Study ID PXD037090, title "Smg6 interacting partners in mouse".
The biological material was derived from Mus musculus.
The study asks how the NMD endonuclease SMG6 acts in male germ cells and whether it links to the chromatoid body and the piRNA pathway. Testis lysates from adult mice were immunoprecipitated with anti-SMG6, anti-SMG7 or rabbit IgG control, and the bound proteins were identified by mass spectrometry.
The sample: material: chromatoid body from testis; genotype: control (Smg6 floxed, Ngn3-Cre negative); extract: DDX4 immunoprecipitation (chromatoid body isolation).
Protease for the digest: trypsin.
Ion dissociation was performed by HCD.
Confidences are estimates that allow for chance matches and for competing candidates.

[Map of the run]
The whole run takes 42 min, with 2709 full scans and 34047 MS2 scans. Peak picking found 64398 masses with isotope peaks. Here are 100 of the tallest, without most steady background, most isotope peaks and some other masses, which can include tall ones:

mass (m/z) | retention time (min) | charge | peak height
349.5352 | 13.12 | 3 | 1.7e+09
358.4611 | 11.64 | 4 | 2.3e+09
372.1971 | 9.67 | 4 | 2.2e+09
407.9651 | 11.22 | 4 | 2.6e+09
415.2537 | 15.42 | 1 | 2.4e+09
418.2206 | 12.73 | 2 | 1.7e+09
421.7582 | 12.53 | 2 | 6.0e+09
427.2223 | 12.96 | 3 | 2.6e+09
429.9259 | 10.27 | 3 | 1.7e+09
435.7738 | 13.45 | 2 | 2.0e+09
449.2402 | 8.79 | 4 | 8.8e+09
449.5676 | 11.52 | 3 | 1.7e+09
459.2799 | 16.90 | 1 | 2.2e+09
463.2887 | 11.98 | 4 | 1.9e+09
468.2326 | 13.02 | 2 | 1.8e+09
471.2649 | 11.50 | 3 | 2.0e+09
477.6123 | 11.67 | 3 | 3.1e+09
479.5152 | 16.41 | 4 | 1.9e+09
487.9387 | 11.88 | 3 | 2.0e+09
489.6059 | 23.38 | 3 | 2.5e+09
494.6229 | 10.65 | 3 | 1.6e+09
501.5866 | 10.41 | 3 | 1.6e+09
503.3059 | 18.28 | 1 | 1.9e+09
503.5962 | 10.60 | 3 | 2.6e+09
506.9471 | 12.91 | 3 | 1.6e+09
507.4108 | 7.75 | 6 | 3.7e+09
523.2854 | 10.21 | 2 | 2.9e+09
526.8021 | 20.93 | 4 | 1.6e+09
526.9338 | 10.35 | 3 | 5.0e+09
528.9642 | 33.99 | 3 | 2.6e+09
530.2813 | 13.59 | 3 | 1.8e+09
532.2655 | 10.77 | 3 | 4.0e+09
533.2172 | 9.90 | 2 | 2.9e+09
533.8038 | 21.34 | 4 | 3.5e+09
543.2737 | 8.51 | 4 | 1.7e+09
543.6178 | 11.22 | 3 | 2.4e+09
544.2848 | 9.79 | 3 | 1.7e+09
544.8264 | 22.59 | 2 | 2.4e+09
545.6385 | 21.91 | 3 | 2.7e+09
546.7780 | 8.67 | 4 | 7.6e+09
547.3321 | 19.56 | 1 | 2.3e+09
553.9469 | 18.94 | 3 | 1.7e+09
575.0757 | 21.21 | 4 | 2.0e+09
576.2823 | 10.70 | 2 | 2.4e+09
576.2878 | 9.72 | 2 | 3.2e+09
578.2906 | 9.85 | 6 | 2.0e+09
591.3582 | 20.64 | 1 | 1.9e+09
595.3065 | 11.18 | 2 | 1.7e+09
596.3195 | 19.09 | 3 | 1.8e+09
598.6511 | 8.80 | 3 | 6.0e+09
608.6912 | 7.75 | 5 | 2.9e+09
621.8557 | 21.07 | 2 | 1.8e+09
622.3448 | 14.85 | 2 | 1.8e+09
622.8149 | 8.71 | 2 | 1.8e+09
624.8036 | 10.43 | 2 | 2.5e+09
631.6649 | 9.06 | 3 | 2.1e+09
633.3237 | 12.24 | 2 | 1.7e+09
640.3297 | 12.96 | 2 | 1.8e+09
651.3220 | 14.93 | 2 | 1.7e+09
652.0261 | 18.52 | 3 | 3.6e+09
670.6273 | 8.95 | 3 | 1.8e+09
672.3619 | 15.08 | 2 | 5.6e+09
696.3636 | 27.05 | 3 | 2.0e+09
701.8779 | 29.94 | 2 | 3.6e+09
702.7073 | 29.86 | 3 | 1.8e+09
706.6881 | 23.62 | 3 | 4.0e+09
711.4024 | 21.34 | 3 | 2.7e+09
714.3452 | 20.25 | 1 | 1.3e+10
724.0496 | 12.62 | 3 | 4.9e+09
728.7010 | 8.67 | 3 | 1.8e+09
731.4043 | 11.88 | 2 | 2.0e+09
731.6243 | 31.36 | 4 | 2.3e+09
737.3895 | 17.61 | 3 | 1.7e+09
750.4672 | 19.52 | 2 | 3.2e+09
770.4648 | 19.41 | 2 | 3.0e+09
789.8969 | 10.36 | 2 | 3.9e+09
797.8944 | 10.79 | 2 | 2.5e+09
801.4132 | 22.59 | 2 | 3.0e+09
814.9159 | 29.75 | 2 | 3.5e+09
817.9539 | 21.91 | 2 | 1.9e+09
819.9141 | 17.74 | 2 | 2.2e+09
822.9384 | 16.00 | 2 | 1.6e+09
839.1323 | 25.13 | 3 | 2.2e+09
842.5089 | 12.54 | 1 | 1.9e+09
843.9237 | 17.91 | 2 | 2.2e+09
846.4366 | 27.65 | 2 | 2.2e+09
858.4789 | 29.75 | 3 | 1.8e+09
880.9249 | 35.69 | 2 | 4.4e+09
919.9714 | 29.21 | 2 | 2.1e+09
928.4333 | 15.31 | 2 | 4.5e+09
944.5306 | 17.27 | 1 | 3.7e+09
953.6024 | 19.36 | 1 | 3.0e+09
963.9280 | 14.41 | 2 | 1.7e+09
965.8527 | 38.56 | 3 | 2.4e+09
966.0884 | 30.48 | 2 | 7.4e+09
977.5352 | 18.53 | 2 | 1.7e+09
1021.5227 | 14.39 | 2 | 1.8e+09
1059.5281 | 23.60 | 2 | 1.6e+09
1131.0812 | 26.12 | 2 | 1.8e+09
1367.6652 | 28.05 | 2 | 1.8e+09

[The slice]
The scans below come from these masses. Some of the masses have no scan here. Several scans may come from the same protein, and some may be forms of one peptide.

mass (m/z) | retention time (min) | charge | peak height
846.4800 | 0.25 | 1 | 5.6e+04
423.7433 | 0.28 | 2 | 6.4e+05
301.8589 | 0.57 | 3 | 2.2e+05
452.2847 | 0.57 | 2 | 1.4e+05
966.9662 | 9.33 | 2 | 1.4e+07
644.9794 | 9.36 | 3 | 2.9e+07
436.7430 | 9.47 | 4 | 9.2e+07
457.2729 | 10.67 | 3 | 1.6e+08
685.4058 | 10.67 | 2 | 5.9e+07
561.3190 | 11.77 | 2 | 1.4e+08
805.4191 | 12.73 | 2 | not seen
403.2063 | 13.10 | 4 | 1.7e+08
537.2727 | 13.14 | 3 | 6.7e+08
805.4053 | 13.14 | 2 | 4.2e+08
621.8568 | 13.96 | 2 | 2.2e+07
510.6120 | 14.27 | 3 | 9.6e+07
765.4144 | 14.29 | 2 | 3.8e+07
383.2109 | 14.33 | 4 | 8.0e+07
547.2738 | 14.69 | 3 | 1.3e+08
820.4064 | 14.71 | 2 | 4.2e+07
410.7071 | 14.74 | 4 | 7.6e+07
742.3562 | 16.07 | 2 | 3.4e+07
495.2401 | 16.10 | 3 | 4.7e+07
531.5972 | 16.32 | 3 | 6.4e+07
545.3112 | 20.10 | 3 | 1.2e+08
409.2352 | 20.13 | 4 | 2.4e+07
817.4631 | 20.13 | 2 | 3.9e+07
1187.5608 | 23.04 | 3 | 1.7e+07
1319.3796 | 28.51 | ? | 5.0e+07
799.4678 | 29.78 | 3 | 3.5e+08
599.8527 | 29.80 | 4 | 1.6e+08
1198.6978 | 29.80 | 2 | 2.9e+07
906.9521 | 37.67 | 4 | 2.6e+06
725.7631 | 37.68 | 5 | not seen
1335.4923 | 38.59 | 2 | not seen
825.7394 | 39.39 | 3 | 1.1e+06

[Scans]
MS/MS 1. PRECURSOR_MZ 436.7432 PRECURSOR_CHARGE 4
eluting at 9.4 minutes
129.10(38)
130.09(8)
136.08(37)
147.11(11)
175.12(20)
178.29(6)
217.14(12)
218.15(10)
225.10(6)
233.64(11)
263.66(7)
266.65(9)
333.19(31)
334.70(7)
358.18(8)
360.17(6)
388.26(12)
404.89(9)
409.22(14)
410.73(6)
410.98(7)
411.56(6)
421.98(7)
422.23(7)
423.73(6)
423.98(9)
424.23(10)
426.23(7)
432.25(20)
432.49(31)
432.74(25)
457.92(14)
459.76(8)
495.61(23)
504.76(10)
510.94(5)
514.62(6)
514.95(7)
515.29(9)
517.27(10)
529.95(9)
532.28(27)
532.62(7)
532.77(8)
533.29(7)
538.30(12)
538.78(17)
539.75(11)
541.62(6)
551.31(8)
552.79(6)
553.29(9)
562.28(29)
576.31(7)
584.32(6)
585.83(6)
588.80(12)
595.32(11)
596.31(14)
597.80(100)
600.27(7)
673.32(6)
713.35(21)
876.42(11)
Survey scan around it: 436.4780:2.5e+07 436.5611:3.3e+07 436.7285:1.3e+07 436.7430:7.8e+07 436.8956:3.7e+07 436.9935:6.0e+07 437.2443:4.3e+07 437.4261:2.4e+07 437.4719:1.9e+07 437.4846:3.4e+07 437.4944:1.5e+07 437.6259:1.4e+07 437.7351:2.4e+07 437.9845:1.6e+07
Interpretation: NQLRRPQYRPPYR
Match confidence: strong
Protein: Y-box-binding protein 3 (Ybx3, Q9JKB3)
Fragment matches:
y1: 175.12
y4^2: 266.65
y6^2: 426.23
y8^2: 538.78
y9^3: 411.56
b5^2: 334.70
b9^3: 404.89
b2-18: 225.10
p-17^4: 432.49
imm Y: 136.08
p-17^4 isotope: 432.74

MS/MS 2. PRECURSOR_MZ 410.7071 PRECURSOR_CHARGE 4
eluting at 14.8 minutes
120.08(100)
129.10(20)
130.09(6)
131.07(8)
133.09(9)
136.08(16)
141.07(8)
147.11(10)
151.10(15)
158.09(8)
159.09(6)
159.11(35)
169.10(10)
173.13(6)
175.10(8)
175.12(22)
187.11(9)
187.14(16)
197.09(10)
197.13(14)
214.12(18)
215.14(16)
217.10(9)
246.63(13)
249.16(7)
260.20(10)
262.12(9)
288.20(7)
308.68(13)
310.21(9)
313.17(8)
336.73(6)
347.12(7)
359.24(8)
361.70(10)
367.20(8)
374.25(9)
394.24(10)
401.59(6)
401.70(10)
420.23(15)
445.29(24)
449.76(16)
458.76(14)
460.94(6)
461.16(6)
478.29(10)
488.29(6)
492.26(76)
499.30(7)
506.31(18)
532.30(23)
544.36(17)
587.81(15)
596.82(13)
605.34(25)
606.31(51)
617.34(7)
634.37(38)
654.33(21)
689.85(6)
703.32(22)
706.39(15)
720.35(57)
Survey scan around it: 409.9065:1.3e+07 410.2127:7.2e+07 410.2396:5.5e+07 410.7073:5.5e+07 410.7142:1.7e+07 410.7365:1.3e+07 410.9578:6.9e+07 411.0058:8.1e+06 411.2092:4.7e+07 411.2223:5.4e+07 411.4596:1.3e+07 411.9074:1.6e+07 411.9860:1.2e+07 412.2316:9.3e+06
Interpretation: FNADEFEDKVAAKR
Match confidence: very strong
Protein: Large ribosomal subunit protein uL16-like (Rpl10l, P86048)
Fragment matches:
y1: 175.12
y3: 374.25
y4: 445.29
y5: 544.36
y6^2: 336.73
y7^2: 394.24
y8^2: 458.76
y9^2: 532.30
y10^2: 596.82
y11^2: 654.33
y12^2: 689.85
b2: 262.12
y1-17: 158.09
y8-18^2: 449.76
y10-18^2: 587.81
imm F: 120.08

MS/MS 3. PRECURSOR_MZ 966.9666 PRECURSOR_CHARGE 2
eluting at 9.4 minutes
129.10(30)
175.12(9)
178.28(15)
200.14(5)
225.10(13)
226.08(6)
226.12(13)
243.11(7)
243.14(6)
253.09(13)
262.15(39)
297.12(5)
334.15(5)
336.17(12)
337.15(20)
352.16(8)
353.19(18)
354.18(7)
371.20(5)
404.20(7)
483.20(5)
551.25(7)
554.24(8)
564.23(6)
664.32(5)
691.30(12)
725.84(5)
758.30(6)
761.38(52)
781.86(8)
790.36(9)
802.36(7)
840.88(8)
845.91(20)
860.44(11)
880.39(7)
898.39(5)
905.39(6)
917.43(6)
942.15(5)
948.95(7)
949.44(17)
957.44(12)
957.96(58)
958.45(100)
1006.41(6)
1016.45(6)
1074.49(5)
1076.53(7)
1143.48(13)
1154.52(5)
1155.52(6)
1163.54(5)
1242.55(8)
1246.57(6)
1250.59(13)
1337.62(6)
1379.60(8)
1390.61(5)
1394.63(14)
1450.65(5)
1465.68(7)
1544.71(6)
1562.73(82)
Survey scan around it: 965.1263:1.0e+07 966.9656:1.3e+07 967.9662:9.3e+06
Interpretation: QNKPAGSSSSEVPLSSDSR
Match confidence: very strong
Protein: Coiled-coil domain-containing protein 13 (Ccdc13, D3YV10)
Fragment matches:
y1: 175.12
y2: 262.15
y5: 551.25
y6: 664.32
y7: 761.38
y8: 860.44
y10: 1076.53
y11: 1163.54
y12: 1250.59
y13: 1337.62
y14: 1394.63
y15: 1465.68
y16: 1562.73
y16^2: 781.86
y17^2: 845.91
b2: 243.11
b3: 371.20
y16-18: 1544.71
b2-18: 225.10
b2-17: 226.08
b3-18: 353.19
b3-17: 354.18
b12-17: 1155.52
p-18^2: 957.96
p-17^2: 958.45
internal PAG: 226.12
internal NK: 243.14

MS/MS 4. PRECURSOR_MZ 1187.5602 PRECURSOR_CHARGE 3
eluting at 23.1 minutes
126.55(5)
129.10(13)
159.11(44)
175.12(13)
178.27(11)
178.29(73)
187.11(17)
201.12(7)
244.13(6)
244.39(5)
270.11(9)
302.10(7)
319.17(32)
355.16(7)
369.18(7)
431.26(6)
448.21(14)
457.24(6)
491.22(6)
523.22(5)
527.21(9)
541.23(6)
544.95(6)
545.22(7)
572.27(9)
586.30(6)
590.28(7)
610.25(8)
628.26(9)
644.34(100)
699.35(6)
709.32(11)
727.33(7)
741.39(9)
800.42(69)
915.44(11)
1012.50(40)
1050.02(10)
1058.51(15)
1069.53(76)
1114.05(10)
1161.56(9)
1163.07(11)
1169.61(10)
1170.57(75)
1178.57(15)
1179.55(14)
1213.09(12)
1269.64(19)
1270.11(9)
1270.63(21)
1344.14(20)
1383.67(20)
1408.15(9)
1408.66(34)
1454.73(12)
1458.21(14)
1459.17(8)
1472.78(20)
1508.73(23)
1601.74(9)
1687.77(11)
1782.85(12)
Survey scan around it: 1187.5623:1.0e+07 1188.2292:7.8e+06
Interpretation: no peptide assigned

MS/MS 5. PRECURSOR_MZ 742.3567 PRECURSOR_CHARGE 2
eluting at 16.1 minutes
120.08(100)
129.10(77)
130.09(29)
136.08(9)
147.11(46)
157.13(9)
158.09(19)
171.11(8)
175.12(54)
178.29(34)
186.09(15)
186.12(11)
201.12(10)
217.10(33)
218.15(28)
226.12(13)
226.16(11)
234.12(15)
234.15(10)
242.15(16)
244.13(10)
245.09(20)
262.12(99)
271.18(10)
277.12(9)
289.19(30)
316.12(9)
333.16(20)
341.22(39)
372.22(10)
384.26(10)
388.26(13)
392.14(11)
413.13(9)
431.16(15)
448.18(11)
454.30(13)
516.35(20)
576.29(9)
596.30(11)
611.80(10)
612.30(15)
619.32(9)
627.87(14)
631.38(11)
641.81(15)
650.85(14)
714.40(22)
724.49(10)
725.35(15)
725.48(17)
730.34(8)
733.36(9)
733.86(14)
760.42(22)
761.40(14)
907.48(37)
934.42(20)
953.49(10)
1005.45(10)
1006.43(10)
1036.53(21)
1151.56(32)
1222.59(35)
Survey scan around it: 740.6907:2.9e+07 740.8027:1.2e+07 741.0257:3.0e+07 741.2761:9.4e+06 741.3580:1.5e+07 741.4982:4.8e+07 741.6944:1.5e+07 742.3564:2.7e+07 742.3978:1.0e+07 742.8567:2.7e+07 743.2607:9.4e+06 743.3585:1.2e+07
Relative to scan 2, this peptide measures about 156.10 Da lighter. The peaks in common include that scan's b2. Moved by the same mass, divided by the ion's charge: that scan's y3 to 218.15 (y2 here), y4 to 289.19 (y3 here), y5 to 388.26 (y4 here), y11^2 to 576.29 (y10^2 here), y12^2 to 611.80 (y11^2 here).
Interpretation: FNADEFEDKVAAK
Match confidence: very strong
Protein: Large ribosomal subunit protein uL16-like (Rpl10l, P86048)
Fragment matches:
y1: 147.11
y2: 218.15
y3: 289.19
y4: 388.26
y5: 516.35
y6: 631.38
y7: 760.42
y8: 907.48
y9: 1036.53
y10: 1151.56
y10^2: 576.29
y11: 1222.59
y11^2: 611.80
b2: 262.12
b3: 333.16
b4: 448.18
y1-18: 129.10
y1-17: 130.09
y2-17: 201.12
y3-18: 271.18
b2-17: 245.09
b4-17: 431.16
a2: 234.12
p-18^2: 733.36
internal NA-28: 158.09
internal VA: 171.11
internal NA: 186.09
internal VAA: 242.15
internal DK: 244.13
internal EF: 277.12
internal DEF: 392.14
imm F: 120.08
p-18^2 isotope: 733.86

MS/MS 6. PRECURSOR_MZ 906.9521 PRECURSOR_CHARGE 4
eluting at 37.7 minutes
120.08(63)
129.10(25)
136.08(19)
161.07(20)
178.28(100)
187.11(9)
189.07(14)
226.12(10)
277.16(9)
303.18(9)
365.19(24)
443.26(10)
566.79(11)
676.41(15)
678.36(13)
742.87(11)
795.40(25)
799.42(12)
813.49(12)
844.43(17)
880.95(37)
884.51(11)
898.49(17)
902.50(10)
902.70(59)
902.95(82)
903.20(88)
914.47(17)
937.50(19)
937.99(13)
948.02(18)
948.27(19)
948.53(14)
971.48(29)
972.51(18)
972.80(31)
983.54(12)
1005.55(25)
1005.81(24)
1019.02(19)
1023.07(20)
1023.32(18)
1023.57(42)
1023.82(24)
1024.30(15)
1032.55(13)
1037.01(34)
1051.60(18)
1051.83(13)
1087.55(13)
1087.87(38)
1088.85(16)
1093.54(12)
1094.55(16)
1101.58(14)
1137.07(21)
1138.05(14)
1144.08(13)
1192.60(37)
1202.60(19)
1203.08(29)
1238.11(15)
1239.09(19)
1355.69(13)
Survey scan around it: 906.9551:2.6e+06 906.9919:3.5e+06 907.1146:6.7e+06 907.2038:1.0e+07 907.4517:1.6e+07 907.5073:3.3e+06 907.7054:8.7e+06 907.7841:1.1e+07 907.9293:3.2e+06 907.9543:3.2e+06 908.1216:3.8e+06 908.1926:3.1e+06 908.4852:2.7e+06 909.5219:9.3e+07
Interpretation: QVHPDTGISSKAMSIMNSFVTDIFERIASEASR
Match confidence: strong
Protein: Histone H2B type 1-A (H2bc1, P70696)
Fragment matches:
y16^2: 914.47
y17^2: 971.48
y18^2: 1037.01
y19^2: 1093.54
y20^2: 1137.07
y21^2: 1202.60
y22^2: 1238.11
y30^3: 1087.55
b3: 365.19
b11-18^2: 566.79
p-17^4: 902.70
imm F: 120.08
p-17^4 isotope: 902.95
p-17^4 2nd isotope: 903.20

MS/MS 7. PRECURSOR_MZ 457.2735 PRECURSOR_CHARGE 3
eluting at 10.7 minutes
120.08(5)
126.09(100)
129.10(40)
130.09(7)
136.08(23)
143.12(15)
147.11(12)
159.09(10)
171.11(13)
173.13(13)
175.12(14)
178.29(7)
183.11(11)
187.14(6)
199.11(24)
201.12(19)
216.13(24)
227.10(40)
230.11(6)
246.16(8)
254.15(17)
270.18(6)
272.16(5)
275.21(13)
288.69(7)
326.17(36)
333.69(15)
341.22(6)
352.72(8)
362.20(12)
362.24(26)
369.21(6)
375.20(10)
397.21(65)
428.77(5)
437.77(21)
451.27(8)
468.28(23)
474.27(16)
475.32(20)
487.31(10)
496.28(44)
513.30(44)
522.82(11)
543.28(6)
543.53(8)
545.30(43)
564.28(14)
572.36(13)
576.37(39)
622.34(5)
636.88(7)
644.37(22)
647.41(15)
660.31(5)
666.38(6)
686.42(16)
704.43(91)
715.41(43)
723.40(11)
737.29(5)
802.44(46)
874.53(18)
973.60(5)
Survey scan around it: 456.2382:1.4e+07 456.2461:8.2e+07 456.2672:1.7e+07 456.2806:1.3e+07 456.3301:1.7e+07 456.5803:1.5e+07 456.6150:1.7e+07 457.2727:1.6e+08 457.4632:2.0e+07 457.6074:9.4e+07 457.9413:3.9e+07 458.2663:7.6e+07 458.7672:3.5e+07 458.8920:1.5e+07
Interpretation: PEVAVK[+42.0106]GATISKK
Match confidence: very strong
Protein: Histone H2B type 1-A (H2bc1, P70696)
Fragment matches:
y1: 147.11
y2: 275.21
y3: 362.24
y4: 475.32
y5: 576.37
y5^2: 288.69
y6: 647.41
y7: 704.43
y7^2: 352.72
y8: 874.53
y8^2: 437.77
y9: 973.60
y9^2: 487.31
y10^2: 522.82
y11^2: 572.36
y12^2: 636.88
b2: 227.10
b3: 326.17
b4: 397.21
b5: 496.28
b6: 666.38
b6^2: 333.69
b7: 723.40
b7^2: 362.20
y1-18: 129.10
y1-17: 130.09
y7-18: 686.42
y8-18^2: 428.77
a2: 199.11
a4: 369.21
a5: 468.28
p-18^3: 451.27
internal VA: 171.11
internal IS-28: 173.13
internal IS-18: 183.11
internal IS: 201.12
internal SK: 216.13
internal GAT: 230.11
internal VK[+42.0106]: 270.18
internal AVK[+42.0106]: 341.22
imm K(ac)-17: 126.09
imm K(ac): 143.12

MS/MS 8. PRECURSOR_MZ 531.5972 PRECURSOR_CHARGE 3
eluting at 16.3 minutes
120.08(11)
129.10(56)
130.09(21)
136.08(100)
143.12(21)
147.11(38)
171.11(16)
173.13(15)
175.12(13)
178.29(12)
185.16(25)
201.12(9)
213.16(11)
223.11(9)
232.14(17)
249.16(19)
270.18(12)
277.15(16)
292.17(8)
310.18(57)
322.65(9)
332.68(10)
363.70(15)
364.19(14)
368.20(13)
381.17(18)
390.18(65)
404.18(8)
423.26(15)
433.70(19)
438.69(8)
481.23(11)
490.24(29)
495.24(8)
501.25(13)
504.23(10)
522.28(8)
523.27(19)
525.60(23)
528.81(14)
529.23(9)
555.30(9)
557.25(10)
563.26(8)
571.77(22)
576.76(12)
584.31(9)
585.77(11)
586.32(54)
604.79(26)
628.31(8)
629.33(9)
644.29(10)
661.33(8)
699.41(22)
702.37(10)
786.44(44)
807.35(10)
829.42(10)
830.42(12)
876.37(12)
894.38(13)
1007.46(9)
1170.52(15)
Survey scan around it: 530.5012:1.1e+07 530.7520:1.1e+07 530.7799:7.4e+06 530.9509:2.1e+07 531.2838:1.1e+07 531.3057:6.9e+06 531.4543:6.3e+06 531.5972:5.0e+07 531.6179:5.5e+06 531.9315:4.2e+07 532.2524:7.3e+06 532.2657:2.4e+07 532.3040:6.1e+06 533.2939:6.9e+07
Interpretation: C[+39.9949]RKESYSIYIYK
Match confidence: moderate
Protein: Histone H2B type 1-A (H2bc1, P70696), if the peptide is right
Fragment matches:
y1: 147.11
y2: 310.18
y3: 423.26
y4: 586.32
y5: 699.41
y6: 786.44
b4: 557.25
b5: 644.29
b5^2: 322.65
b6: 807.35
b6^2: 404.18
b7: 894.38
b8: 1007.46
b8^2: 504.23
b9: 1170.52
b9^2: 585.77
y1-18: 129.10
y1-17: 130.09
y2-18: 292.17
b7-18: 876.37
b7-18^2: 438.69
b9-18^2: 576.76
p-18^3: 525.60
internal SI-28: 173.13
internal SI: 201.12
internal IY-28: 249.16
internal IY: 277.15
imm Y: 136.08

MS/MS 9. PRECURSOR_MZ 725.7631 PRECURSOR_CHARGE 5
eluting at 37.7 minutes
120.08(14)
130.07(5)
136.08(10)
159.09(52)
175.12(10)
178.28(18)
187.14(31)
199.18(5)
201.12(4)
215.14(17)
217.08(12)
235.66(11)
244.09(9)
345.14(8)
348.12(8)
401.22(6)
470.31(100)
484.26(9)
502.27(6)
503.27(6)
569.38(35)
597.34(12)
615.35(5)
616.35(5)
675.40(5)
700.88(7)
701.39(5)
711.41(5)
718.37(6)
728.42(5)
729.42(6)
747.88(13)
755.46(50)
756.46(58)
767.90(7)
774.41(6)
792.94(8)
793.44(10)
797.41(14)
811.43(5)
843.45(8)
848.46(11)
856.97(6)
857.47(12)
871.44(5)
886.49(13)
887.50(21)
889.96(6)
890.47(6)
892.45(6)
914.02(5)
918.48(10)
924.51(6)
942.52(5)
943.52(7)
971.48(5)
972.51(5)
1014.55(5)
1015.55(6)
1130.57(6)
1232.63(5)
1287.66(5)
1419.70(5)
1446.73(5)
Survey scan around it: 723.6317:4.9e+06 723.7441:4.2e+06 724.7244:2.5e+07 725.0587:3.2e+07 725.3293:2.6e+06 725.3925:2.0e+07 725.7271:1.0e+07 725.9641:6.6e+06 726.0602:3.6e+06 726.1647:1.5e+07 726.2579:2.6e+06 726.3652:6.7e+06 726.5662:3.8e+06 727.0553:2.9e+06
Interpretation: QVHPDTGISSKAMSIMNSFVTDIFERIASEASR
Match confidence: weak
Protein: Histone H2B type 1-A (H2bc1, P70696), if the peptide is right
Fragment matches:
y1: 175.12
y13^2: 747.88
y14^2: 797.41
y17^2: 971.48
imm F: 120.08

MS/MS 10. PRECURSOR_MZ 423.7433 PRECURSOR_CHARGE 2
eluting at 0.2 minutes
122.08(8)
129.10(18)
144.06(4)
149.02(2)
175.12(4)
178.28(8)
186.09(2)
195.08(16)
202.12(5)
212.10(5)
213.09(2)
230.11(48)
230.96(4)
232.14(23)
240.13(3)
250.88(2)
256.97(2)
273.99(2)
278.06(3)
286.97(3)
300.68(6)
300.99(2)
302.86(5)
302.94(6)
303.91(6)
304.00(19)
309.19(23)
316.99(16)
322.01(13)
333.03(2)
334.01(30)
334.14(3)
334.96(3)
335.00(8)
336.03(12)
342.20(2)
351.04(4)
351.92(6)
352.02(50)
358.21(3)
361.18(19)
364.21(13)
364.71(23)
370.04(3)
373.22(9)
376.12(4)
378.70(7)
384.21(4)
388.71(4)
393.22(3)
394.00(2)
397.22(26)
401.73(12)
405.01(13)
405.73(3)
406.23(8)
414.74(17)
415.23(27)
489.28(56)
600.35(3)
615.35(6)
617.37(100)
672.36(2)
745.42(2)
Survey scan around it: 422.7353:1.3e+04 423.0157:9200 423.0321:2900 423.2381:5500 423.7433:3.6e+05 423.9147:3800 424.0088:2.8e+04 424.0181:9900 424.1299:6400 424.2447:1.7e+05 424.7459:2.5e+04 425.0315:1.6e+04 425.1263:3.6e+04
Interpretation: TQKKEGR
Match confidence: very strong
Protein: Histone H2B type 1-A (H2bc1, P70696)
Fragment matches:
y1: 175.12
y2: 232.14
y3: 361.18
y4: 489.28
y5: 617.37
y5^2: 309.19
y6: 745.42
y6^2: 373.22
b2: 230.11
b3: 358.21
b5: 615.35
b6: 672.36
y5-17: 600.35
y5-17^2: 300.68
y6-18^2: 364.21
y6-17^2: 364.71
b2-18: 212.10
b2-17: 213.09
a2: 202.12
p-18^2: 414.74
p-17^2: 415.23

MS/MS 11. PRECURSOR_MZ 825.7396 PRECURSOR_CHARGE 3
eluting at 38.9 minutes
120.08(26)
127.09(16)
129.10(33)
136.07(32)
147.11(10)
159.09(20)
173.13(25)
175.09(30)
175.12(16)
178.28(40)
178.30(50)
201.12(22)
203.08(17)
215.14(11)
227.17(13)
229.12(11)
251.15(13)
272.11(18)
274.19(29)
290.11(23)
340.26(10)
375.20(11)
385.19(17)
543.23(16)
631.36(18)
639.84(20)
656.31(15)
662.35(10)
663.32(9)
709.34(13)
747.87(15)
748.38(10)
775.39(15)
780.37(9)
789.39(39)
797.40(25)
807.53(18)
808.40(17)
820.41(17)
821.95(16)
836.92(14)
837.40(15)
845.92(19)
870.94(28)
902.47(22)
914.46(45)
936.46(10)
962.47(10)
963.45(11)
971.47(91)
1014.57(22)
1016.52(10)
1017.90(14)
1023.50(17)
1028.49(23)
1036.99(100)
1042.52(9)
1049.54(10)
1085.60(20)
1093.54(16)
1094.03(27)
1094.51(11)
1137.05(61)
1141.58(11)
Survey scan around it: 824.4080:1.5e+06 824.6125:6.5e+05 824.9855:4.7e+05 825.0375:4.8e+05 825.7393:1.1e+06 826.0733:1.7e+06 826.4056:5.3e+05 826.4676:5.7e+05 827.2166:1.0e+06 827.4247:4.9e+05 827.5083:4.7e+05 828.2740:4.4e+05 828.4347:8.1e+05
Compared with scan 6, the neutral mass is about 1149.58 Da lighter. The peaks in common include that scan's y16^2, y17^2, y18^2, y19^2 and y20^2.
Interpretation: AMSIMNSFVTDIFERIASEASR
Match confidence: strong
Protein: Histone H2B type 1-A (H2bc1, P70696)
Fragment matches:
y1: 175.12
y11^2: 639.84
y13^2: 747.87
y14^2: 797.40
y15^2: 870.94
y16^2: 914.46
y17^2: 971.47
y18^2: 1036.99
y19^2: 1093.54
y20^2: 1137.05
b2: 203.08
b3: 290.11
y17-18^2: 962.47
y18-17^2: 1028.49
b3-18: 272.11
b4-18: 385.19
a2: 175.09
internal SI-28: 173.13
internal SI: 201.12
internal DI: 229.12
imm F: 120.08
y19^2 isotope: 1094.03

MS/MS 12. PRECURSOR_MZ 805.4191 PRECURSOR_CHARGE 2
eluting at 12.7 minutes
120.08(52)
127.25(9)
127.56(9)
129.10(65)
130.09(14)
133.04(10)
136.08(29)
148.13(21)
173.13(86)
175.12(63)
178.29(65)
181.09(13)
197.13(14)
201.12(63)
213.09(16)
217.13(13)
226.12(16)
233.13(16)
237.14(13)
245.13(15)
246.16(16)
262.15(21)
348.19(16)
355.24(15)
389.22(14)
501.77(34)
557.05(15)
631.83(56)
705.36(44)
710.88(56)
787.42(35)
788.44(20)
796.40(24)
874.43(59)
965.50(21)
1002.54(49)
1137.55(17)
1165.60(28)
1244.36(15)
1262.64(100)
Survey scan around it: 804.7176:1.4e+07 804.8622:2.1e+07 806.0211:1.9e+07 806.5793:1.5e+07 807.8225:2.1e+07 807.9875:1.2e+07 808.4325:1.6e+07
Interpretation: TVFPYKQENQISR
Match confidence: very strong
Protein: Cytoskeleton-associated protein 2 (Ckap2, Q3V1H1)
Fragment matches:
y1: 175.12
y2: 262.15
y7: 874.43
y8: 1002.54
y8^2: 501.77
y9: 1165.60
y10: 1262.64
y10^2: 631.83
y11^2: 705.36
b2: 201.12
b3: 348.19
y2-17: 245.13
a2: 173.13
internal PYK: 389.22
imm F: 120.08
imm Y: 136.08

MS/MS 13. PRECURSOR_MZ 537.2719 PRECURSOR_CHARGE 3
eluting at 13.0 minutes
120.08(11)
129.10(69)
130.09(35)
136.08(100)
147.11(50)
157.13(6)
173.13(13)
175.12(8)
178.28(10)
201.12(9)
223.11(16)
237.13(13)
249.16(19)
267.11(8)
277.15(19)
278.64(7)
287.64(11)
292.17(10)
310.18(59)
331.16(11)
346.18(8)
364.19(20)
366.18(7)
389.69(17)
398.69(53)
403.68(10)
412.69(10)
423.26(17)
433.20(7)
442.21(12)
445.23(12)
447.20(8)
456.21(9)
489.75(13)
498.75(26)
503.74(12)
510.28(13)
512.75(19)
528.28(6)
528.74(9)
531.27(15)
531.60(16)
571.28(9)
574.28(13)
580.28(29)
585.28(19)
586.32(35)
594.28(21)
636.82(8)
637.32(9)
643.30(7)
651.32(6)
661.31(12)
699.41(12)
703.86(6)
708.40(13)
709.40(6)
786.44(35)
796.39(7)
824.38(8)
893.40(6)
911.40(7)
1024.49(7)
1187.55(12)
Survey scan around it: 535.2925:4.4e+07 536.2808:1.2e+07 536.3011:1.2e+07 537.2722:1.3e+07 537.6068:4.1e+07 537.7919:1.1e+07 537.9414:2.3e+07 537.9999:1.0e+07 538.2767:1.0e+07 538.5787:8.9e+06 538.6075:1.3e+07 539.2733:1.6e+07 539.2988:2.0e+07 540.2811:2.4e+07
Interpretation: C[+57.0215]RKESYSIYIYK
Match confidence: very strong
Protein: Histone H2B type 1-A (H2bc1, P70696)
Fragment matches:
y1: 147.11
y2: 310.18
y3: 423.26
y4: 586.32
y5: 699.41
y6: 786.44
b3: 445.23
b4: 574.28
b4^2: 287.64
b5: 661.31
b5^2: 331.16
b6: 824.38
b6^2: 412.69
b7: 911.40
b7^2: 456.21
b8: 1024.49
b8^2: 512.75
b9: 1187.55
b9^2: 594.28
y1-18: 129.10
y1-17: 130.09
y2-18: 292.17
b4-18^2: 278.64
b5-18: 643.30
b6-18^2: 403.68
b7-18: 893.40
b7-18^2: 447.20
b8-18^2: 503.74
b9-18^2: 585.28
p-18^3: 531.27
internal SI-28: 173.13
internal SI: 201.12
internal IY-28: 249.16
internal IY: 277.15
internal YSI-18: 346.18
internal YSI: 364.19
imm Y: 136.08
p-18^3 isotope: 531.60

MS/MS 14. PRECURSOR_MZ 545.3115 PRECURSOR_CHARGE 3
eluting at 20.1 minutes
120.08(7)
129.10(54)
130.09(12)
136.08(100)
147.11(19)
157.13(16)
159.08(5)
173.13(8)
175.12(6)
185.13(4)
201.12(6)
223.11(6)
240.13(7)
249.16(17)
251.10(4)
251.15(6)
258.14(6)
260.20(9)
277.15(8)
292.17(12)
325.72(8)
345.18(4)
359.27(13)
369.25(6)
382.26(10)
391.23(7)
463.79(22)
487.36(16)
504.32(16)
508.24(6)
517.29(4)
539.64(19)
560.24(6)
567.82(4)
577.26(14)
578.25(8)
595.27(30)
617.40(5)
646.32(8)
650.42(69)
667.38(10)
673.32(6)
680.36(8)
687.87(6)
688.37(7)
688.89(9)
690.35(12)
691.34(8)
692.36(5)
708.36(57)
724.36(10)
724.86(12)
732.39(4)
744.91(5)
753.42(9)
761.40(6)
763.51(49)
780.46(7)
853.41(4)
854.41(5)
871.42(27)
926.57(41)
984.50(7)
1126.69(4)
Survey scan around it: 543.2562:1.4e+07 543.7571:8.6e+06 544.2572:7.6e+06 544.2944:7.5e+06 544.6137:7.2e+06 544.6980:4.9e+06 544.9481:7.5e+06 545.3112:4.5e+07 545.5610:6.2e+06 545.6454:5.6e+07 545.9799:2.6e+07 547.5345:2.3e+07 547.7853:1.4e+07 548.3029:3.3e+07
Interpretation: KESYSIYIYKVLK
Match confidence: very strong
Protein: Histone H2B type 1-A (H2bc1, P70696)
Fragment matches:
y1: 147.11
y2: 260.20
y3: 359.27
y4: 487.36
y5: 650.42
y5^2: 325.72
y6: 763.51
y6^2: 382.26
y7: 926.57
y7^2: 463.79
y9: 1126.69
y11^2: 688.89
y12^2: 753.42
b2: 258.14
b3: 345.18
b4: 508.24
b5: 595.27
b6: 708.36
b7: 871.42
b8: 984.50
b11^2: 687.87
y1-18: 129.10
y1-17: 130.09
b2-18: 240.13
b5-18: 577.26
b6-18: 690.35
b7-18: 853.41
a6: 680.36
p-17^3: 539.64
internal SI-28: 173.13
internal SI: 201.12
internal SY-28: 223.11
internal IY-28: 249.16
internal SY: 251.10
internal IY: 277.15
internal YK: 292.17
internal YKV: 391.23
internal IYKV: 504.32
imm Y: 136.08
b11^2 isotope: 688.37

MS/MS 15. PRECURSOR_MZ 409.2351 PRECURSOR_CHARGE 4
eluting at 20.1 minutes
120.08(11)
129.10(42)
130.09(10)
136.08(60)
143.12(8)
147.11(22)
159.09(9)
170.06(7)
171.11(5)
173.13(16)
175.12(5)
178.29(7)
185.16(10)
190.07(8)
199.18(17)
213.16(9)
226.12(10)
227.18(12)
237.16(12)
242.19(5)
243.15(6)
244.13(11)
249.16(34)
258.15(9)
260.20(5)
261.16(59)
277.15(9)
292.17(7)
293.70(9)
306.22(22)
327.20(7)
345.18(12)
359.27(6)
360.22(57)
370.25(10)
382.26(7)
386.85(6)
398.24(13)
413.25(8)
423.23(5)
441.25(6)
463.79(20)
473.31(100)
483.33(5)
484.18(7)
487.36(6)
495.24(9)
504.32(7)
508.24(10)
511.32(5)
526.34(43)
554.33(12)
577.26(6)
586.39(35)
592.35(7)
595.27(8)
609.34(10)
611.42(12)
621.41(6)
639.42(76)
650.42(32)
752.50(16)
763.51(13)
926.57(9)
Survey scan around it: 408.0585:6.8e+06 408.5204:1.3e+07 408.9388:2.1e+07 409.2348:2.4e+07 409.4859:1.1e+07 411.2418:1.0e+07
Same neutral mass as scan 14, at another charge and at about the same time. The peaks in common include that scan's y2, y3, y4, y5, y6, y6^2, y7 and y7^2.
Interpretation: KESYSIYIYKVLK
Match confidence: very strong
Protein: Histone H2B type 1-A (H2bc1, P70696)
Fragment matches:
y1: 147.11
y2: 260.20
y3: 359.27
y4: 487.36
y5: 650.42
y6: 763.51
y6^2: 382.26
y7: 926.57
y7^2: 463.79
b2: 258.15
b3: 345.18
b4: 508.24
b5: 595.27
y1-18: 129.10
y1-17: 130.09
b5-18: 577.26
internal IYKV: 504.32
imm Y: 136.08
Likely also present: LKGLGGLILVNK/3 at m/z 408.94, with b2 242.19, y2 261.16, y3 360.22, y4 473.31, b6 526.34, y5 586.39, b7 639.42, b8 752.50

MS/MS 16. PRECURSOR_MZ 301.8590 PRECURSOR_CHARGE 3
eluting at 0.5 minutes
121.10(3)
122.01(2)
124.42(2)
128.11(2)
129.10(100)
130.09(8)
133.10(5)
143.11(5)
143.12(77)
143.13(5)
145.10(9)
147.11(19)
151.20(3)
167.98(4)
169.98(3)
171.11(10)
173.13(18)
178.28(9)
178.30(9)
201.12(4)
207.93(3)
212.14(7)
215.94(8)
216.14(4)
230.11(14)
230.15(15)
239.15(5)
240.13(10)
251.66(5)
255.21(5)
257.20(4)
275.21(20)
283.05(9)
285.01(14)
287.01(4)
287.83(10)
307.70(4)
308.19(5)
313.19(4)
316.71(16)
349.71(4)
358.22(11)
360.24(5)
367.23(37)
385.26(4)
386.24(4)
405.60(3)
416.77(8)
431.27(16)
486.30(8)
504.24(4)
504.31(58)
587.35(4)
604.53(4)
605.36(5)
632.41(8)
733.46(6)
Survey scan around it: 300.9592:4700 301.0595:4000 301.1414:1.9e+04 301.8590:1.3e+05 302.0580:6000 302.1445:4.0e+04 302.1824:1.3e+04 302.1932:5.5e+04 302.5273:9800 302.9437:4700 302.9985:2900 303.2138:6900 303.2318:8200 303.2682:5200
Interpretation: AVTKTQKK
Match confidence: very strong
Protein: Histone H2B type 1-A (H2bc1, P70696)
Fragment matches:
y1: 147.11
y2: 275.21
y4: 504.31
y5: 632.41
y5^2: 316.71
y6: 733.46
y6^2: 367.23
y7^2: 416.77
b2: 171.11
y1-18: 129.10
y1-17: 130.09
y2-18: 257.20
y3-18: 385.26
y3-17: 386.24
y4-18: 486.30
y5-18^2: 307.70
y5-17^2: 308.19
a2: 143.12
internal VT: 201.12
internal TK-18: 212.14
internal TQ: 230.11
internal TK: 230.15

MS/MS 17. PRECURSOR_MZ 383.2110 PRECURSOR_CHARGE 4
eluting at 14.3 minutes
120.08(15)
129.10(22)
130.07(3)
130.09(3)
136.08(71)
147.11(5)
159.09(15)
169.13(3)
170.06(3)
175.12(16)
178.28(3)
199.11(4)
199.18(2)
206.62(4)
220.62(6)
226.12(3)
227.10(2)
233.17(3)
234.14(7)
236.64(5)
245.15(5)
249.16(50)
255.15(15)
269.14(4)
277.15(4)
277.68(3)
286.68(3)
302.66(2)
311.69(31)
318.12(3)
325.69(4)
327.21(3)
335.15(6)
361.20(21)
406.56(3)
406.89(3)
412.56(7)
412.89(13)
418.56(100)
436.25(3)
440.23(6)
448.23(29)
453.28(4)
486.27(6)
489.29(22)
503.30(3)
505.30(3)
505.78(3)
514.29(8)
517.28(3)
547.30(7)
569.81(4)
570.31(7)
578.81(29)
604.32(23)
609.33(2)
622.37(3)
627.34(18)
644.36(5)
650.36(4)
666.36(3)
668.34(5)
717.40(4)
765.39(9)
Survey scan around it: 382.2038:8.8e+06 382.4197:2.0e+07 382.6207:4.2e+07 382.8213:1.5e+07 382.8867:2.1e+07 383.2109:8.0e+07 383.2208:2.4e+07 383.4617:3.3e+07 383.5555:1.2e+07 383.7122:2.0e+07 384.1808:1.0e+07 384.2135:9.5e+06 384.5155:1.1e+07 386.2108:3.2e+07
Interpretation: YIPERGPLDKWR
Match confidence: very strong
Protein: Large ribosomal subunit protein uL16-like (Rpl10l, P86048)
Fragment matches:
y1: 175.12
y2: 361.20
y3: 489.29
y3^2: 245.15
y4: 604.32
y4^2: 302.66
y5: 717.40
y8^2: 514.29
y9^2: 578.81
y10^2: 627.34
y10^3: 418.56
b2: 277.15
y3-17^2: 236.64
y8-17^2: 505.78
y9-18^2: 569.81
y9-17^2: 570.31
a2: 249.16
internal PE-28: 199.11
internal PE: 227.10
internal PERG: 440.23
internal PERGPL: 650.36
imm Y: 136.08
imm W: 159.09

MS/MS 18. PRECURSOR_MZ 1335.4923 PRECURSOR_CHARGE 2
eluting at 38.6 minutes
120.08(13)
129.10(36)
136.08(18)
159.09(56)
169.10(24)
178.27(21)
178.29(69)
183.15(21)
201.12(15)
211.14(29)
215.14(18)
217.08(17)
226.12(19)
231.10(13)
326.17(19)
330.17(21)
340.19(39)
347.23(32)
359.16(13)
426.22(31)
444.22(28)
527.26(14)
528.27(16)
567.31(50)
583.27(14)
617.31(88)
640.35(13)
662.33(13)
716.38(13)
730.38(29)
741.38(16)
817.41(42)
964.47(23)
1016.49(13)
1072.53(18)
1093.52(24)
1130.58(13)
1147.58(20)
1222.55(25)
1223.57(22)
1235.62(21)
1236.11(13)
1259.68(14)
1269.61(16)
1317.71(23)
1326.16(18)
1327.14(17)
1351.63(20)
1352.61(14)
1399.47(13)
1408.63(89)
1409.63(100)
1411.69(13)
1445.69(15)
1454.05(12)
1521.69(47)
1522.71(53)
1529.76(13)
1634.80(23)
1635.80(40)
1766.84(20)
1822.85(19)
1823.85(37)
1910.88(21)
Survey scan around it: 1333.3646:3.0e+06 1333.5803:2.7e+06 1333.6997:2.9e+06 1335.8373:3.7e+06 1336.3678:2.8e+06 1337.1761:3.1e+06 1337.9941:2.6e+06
Interpretation: no peptide assigned
Several fragments fit a peptide of similar m/z: IGWSLTTSGMLLGEEEFSYGYSLK/2 at m/z 1334.65, with y3 347.23, b4 444.22, y5 567.31, y6 730.38, y7 817.41, y8 964.47, y9 1093.52, b11 1147.58, y12 1408.63, y14 1634.80, y16 1822.85

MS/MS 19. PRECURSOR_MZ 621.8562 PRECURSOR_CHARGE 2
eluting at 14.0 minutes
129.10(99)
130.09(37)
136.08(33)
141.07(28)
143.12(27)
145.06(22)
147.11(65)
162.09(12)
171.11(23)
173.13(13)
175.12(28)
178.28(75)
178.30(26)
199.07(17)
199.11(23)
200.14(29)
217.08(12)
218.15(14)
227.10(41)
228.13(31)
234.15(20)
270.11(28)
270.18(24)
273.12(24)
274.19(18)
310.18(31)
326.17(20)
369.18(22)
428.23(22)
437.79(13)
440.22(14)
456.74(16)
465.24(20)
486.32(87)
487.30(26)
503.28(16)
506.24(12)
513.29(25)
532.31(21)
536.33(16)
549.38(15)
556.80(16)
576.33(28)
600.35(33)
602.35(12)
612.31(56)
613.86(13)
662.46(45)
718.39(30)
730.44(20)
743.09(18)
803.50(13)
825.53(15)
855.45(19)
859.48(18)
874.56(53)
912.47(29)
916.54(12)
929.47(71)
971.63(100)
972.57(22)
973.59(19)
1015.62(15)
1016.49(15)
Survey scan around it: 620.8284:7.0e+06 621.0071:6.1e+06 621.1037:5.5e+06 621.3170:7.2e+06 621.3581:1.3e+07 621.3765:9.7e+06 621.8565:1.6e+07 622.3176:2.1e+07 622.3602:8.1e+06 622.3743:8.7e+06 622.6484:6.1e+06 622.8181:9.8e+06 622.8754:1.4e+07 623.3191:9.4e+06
Compared with scan 7, the neutral mass is about 127.10 Da lighter. Recurring here: scan 7's y1. Moved by the same mass: scan 7's b4 to 270.11 (b2 here), b5 to 369.18 (b3 here).
Interpretation: [+43.0058]-PEVAVKGATISK
Match confidence: strong
Protein: Histone H2B type 1-A (H2bc1, P70696)
Fragment matches:
y1: 147.11
y2: 234.15
y6: 576.33
y8: 803.50
y10: 973.59
y10^2: 487.30
b1: 141.07
b2: 270.11
b3: 369.18
b4: 440.22
y1-18: 129.10
y1-17: 130.09

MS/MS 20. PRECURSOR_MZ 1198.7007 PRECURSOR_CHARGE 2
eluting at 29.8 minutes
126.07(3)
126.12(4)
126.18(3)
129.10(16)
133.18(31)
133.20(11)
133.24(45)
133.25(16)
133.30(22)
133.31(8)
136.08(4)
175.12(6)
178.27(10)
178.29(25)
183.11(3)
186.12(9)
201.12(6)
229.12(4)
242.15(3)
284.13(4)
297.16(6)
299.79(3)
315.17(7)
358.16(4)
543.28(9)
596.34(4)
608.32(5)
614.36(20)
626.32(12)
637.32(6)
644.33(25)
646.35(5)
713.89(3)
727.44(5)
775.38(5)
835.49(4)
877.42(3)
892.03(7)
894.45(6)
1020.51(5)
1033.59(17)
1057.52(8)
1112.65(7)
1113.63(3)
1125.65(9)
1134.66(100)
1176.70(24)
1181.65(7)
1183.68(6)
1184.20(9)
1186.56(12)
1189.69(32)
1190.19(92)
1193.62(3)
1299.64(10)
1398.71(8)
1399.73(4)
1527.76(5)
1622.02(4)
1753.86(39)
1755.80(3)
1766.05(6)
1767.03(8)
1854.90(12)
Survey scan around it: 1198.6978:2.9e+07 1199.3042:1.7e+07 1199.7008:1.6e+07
Interpretation: STITSREIQTAVRLLLPGELAK
Match confidence: strong
Protein: Histone H2B type 1-A (H2bc1, P70696) (or a close relative)
Fragment matches:
y6: 614.36
y7: 727.44
y15: 1622.02
b6: 646.35
b15^2: 835.49
b16^2: 892.03
b19^2: 1033.59
b21^2: 1125.65
y1-18: 129.10
y2-17: 201.12
y6-18: 596.34
b13-17^2: 713.89
p-18^2: 1189.69
p-17^2: 1190.19
internal PGE: 284.13

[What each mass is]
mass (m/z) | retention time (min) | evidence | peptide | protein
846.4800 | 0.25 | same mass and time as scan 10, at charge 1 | TQKKEGR | H2bc1
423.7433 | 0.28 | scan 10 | TQKKEGR | H2bc1
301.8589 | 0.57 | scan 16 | AVTKTQKK | H2bc1
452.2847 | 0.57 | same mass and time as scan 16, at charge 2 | AVTKTQKK | H2bc1
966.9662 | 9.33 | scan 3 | QNKPAGSSSSEVPLSSDSR | Ccdc13
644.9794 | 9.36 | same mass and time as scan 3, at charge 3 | QNKPAGSSSSEVPLSSDSR | Ccdc13
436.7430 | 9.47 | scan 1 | NQLRRPQYRPPYR | Ybx3
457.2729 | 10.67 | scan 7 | PEVAVK[+42.0106]GATISKK | H2bc1
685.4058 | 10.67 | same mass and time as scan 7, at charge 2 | PEVAVK[+42.0106]GATISKK | H2bc1
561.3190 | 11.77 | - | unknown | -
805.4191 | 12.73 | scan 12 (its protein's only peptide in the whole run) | TVFPYKQENQISR | Ckap2 (rests on one peptide)
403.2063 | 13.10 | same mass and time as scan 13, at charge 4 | C[+57.0215]RKESYSIYIYK | H2bc1
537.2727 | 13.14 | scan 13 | C[+57.0215]RKESYSIYIYK | H2bc1
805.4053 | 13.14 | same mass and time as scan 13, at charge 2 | C[+57.0215]RKESYSIYIYK | H2bc1
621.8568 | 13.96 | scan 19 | [+43.0058]-PEVAVKGATISK | H2bc1
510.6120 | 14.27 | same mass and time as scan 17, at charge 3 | YIPERGPLDKWR | Rpl10l
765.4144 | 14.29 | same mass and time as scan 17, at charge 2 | YIPERGPLDKWR | Rpl10l
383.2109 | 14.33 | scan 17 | YIPERGPLDKWR | Rpl10l
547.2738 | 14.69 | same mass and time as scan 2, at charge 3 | FNADEFEDKVAAKR | Rpl10l
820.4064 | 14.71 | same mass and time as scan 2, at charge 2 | FNADEFEDKVAAKR | Rpl10l
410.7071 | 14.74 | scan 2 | FNADEFEDKVAAKR | Rpl10l
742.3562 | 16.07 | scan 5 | FNADEFEDKVAAK | Rpl10l
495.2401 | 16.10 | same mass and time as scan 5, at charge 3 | FNADEFEDKVAAK | Rpl10l
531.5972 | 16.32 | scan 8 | C[+39.9949]RKESYSIYIYK (uncertain) | H2bc1, if the peptide is right
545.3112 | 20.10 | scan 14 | KESYSIYIYKVLK | H2bc1
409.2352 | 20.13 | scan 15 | KESYSIYIYKVLK | H2bc1
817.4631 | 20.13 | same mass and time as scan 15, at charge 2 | KESYSIYIYKVLK | H2bc1
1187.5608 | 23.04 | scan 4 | unknown | -
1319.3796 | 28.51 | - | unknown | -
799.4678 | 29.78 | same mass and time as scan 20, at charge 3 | STITSREIQTAVRLLLPGELAK | H2bc1 (or a close relative)
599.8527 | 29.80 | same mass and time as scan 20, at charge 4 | STITSREIQTAVRLLLPGELAK | H2bc1 (or a close relative)
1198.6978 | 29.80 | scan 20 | STITSREIQTAVRLLLPGELAK | H2bc1 (or a close relative)
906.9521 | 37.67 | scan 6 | QVHPDTGISSKAMSIMNSFVTDIFERIASEASR | H2bc1
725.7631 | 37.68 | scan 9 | QVHPDTGISSKAMSIMNSFVTDIFERIASEASR (uncertain) | H2bc1, if the peptide is right
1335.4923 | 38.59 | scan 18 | unknown | -
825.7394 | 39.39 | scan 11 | AMSIMNSFVTDIFERIASEASR | H2bc1

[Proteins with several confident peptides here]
- Scans 2, 5 and 17: 3 peptides of Large ribosomal subunit protein uL16-like (Rpl10l, P86048). These scans cover residues 176-189 and 199-210 of its 214 residues.
- Scans 6, 7, 10, 11, 13, 14, 15, 16, 19 and 20: 9 peptides of Histone H2B type 1-A (H2bc1, P70696). These scans cover residues 2-14, 19-29, 34-81 and 89-110 of its 127 residues. 1 of the peptides could also come from a close relative. Scans 8 and 9 may belong here too.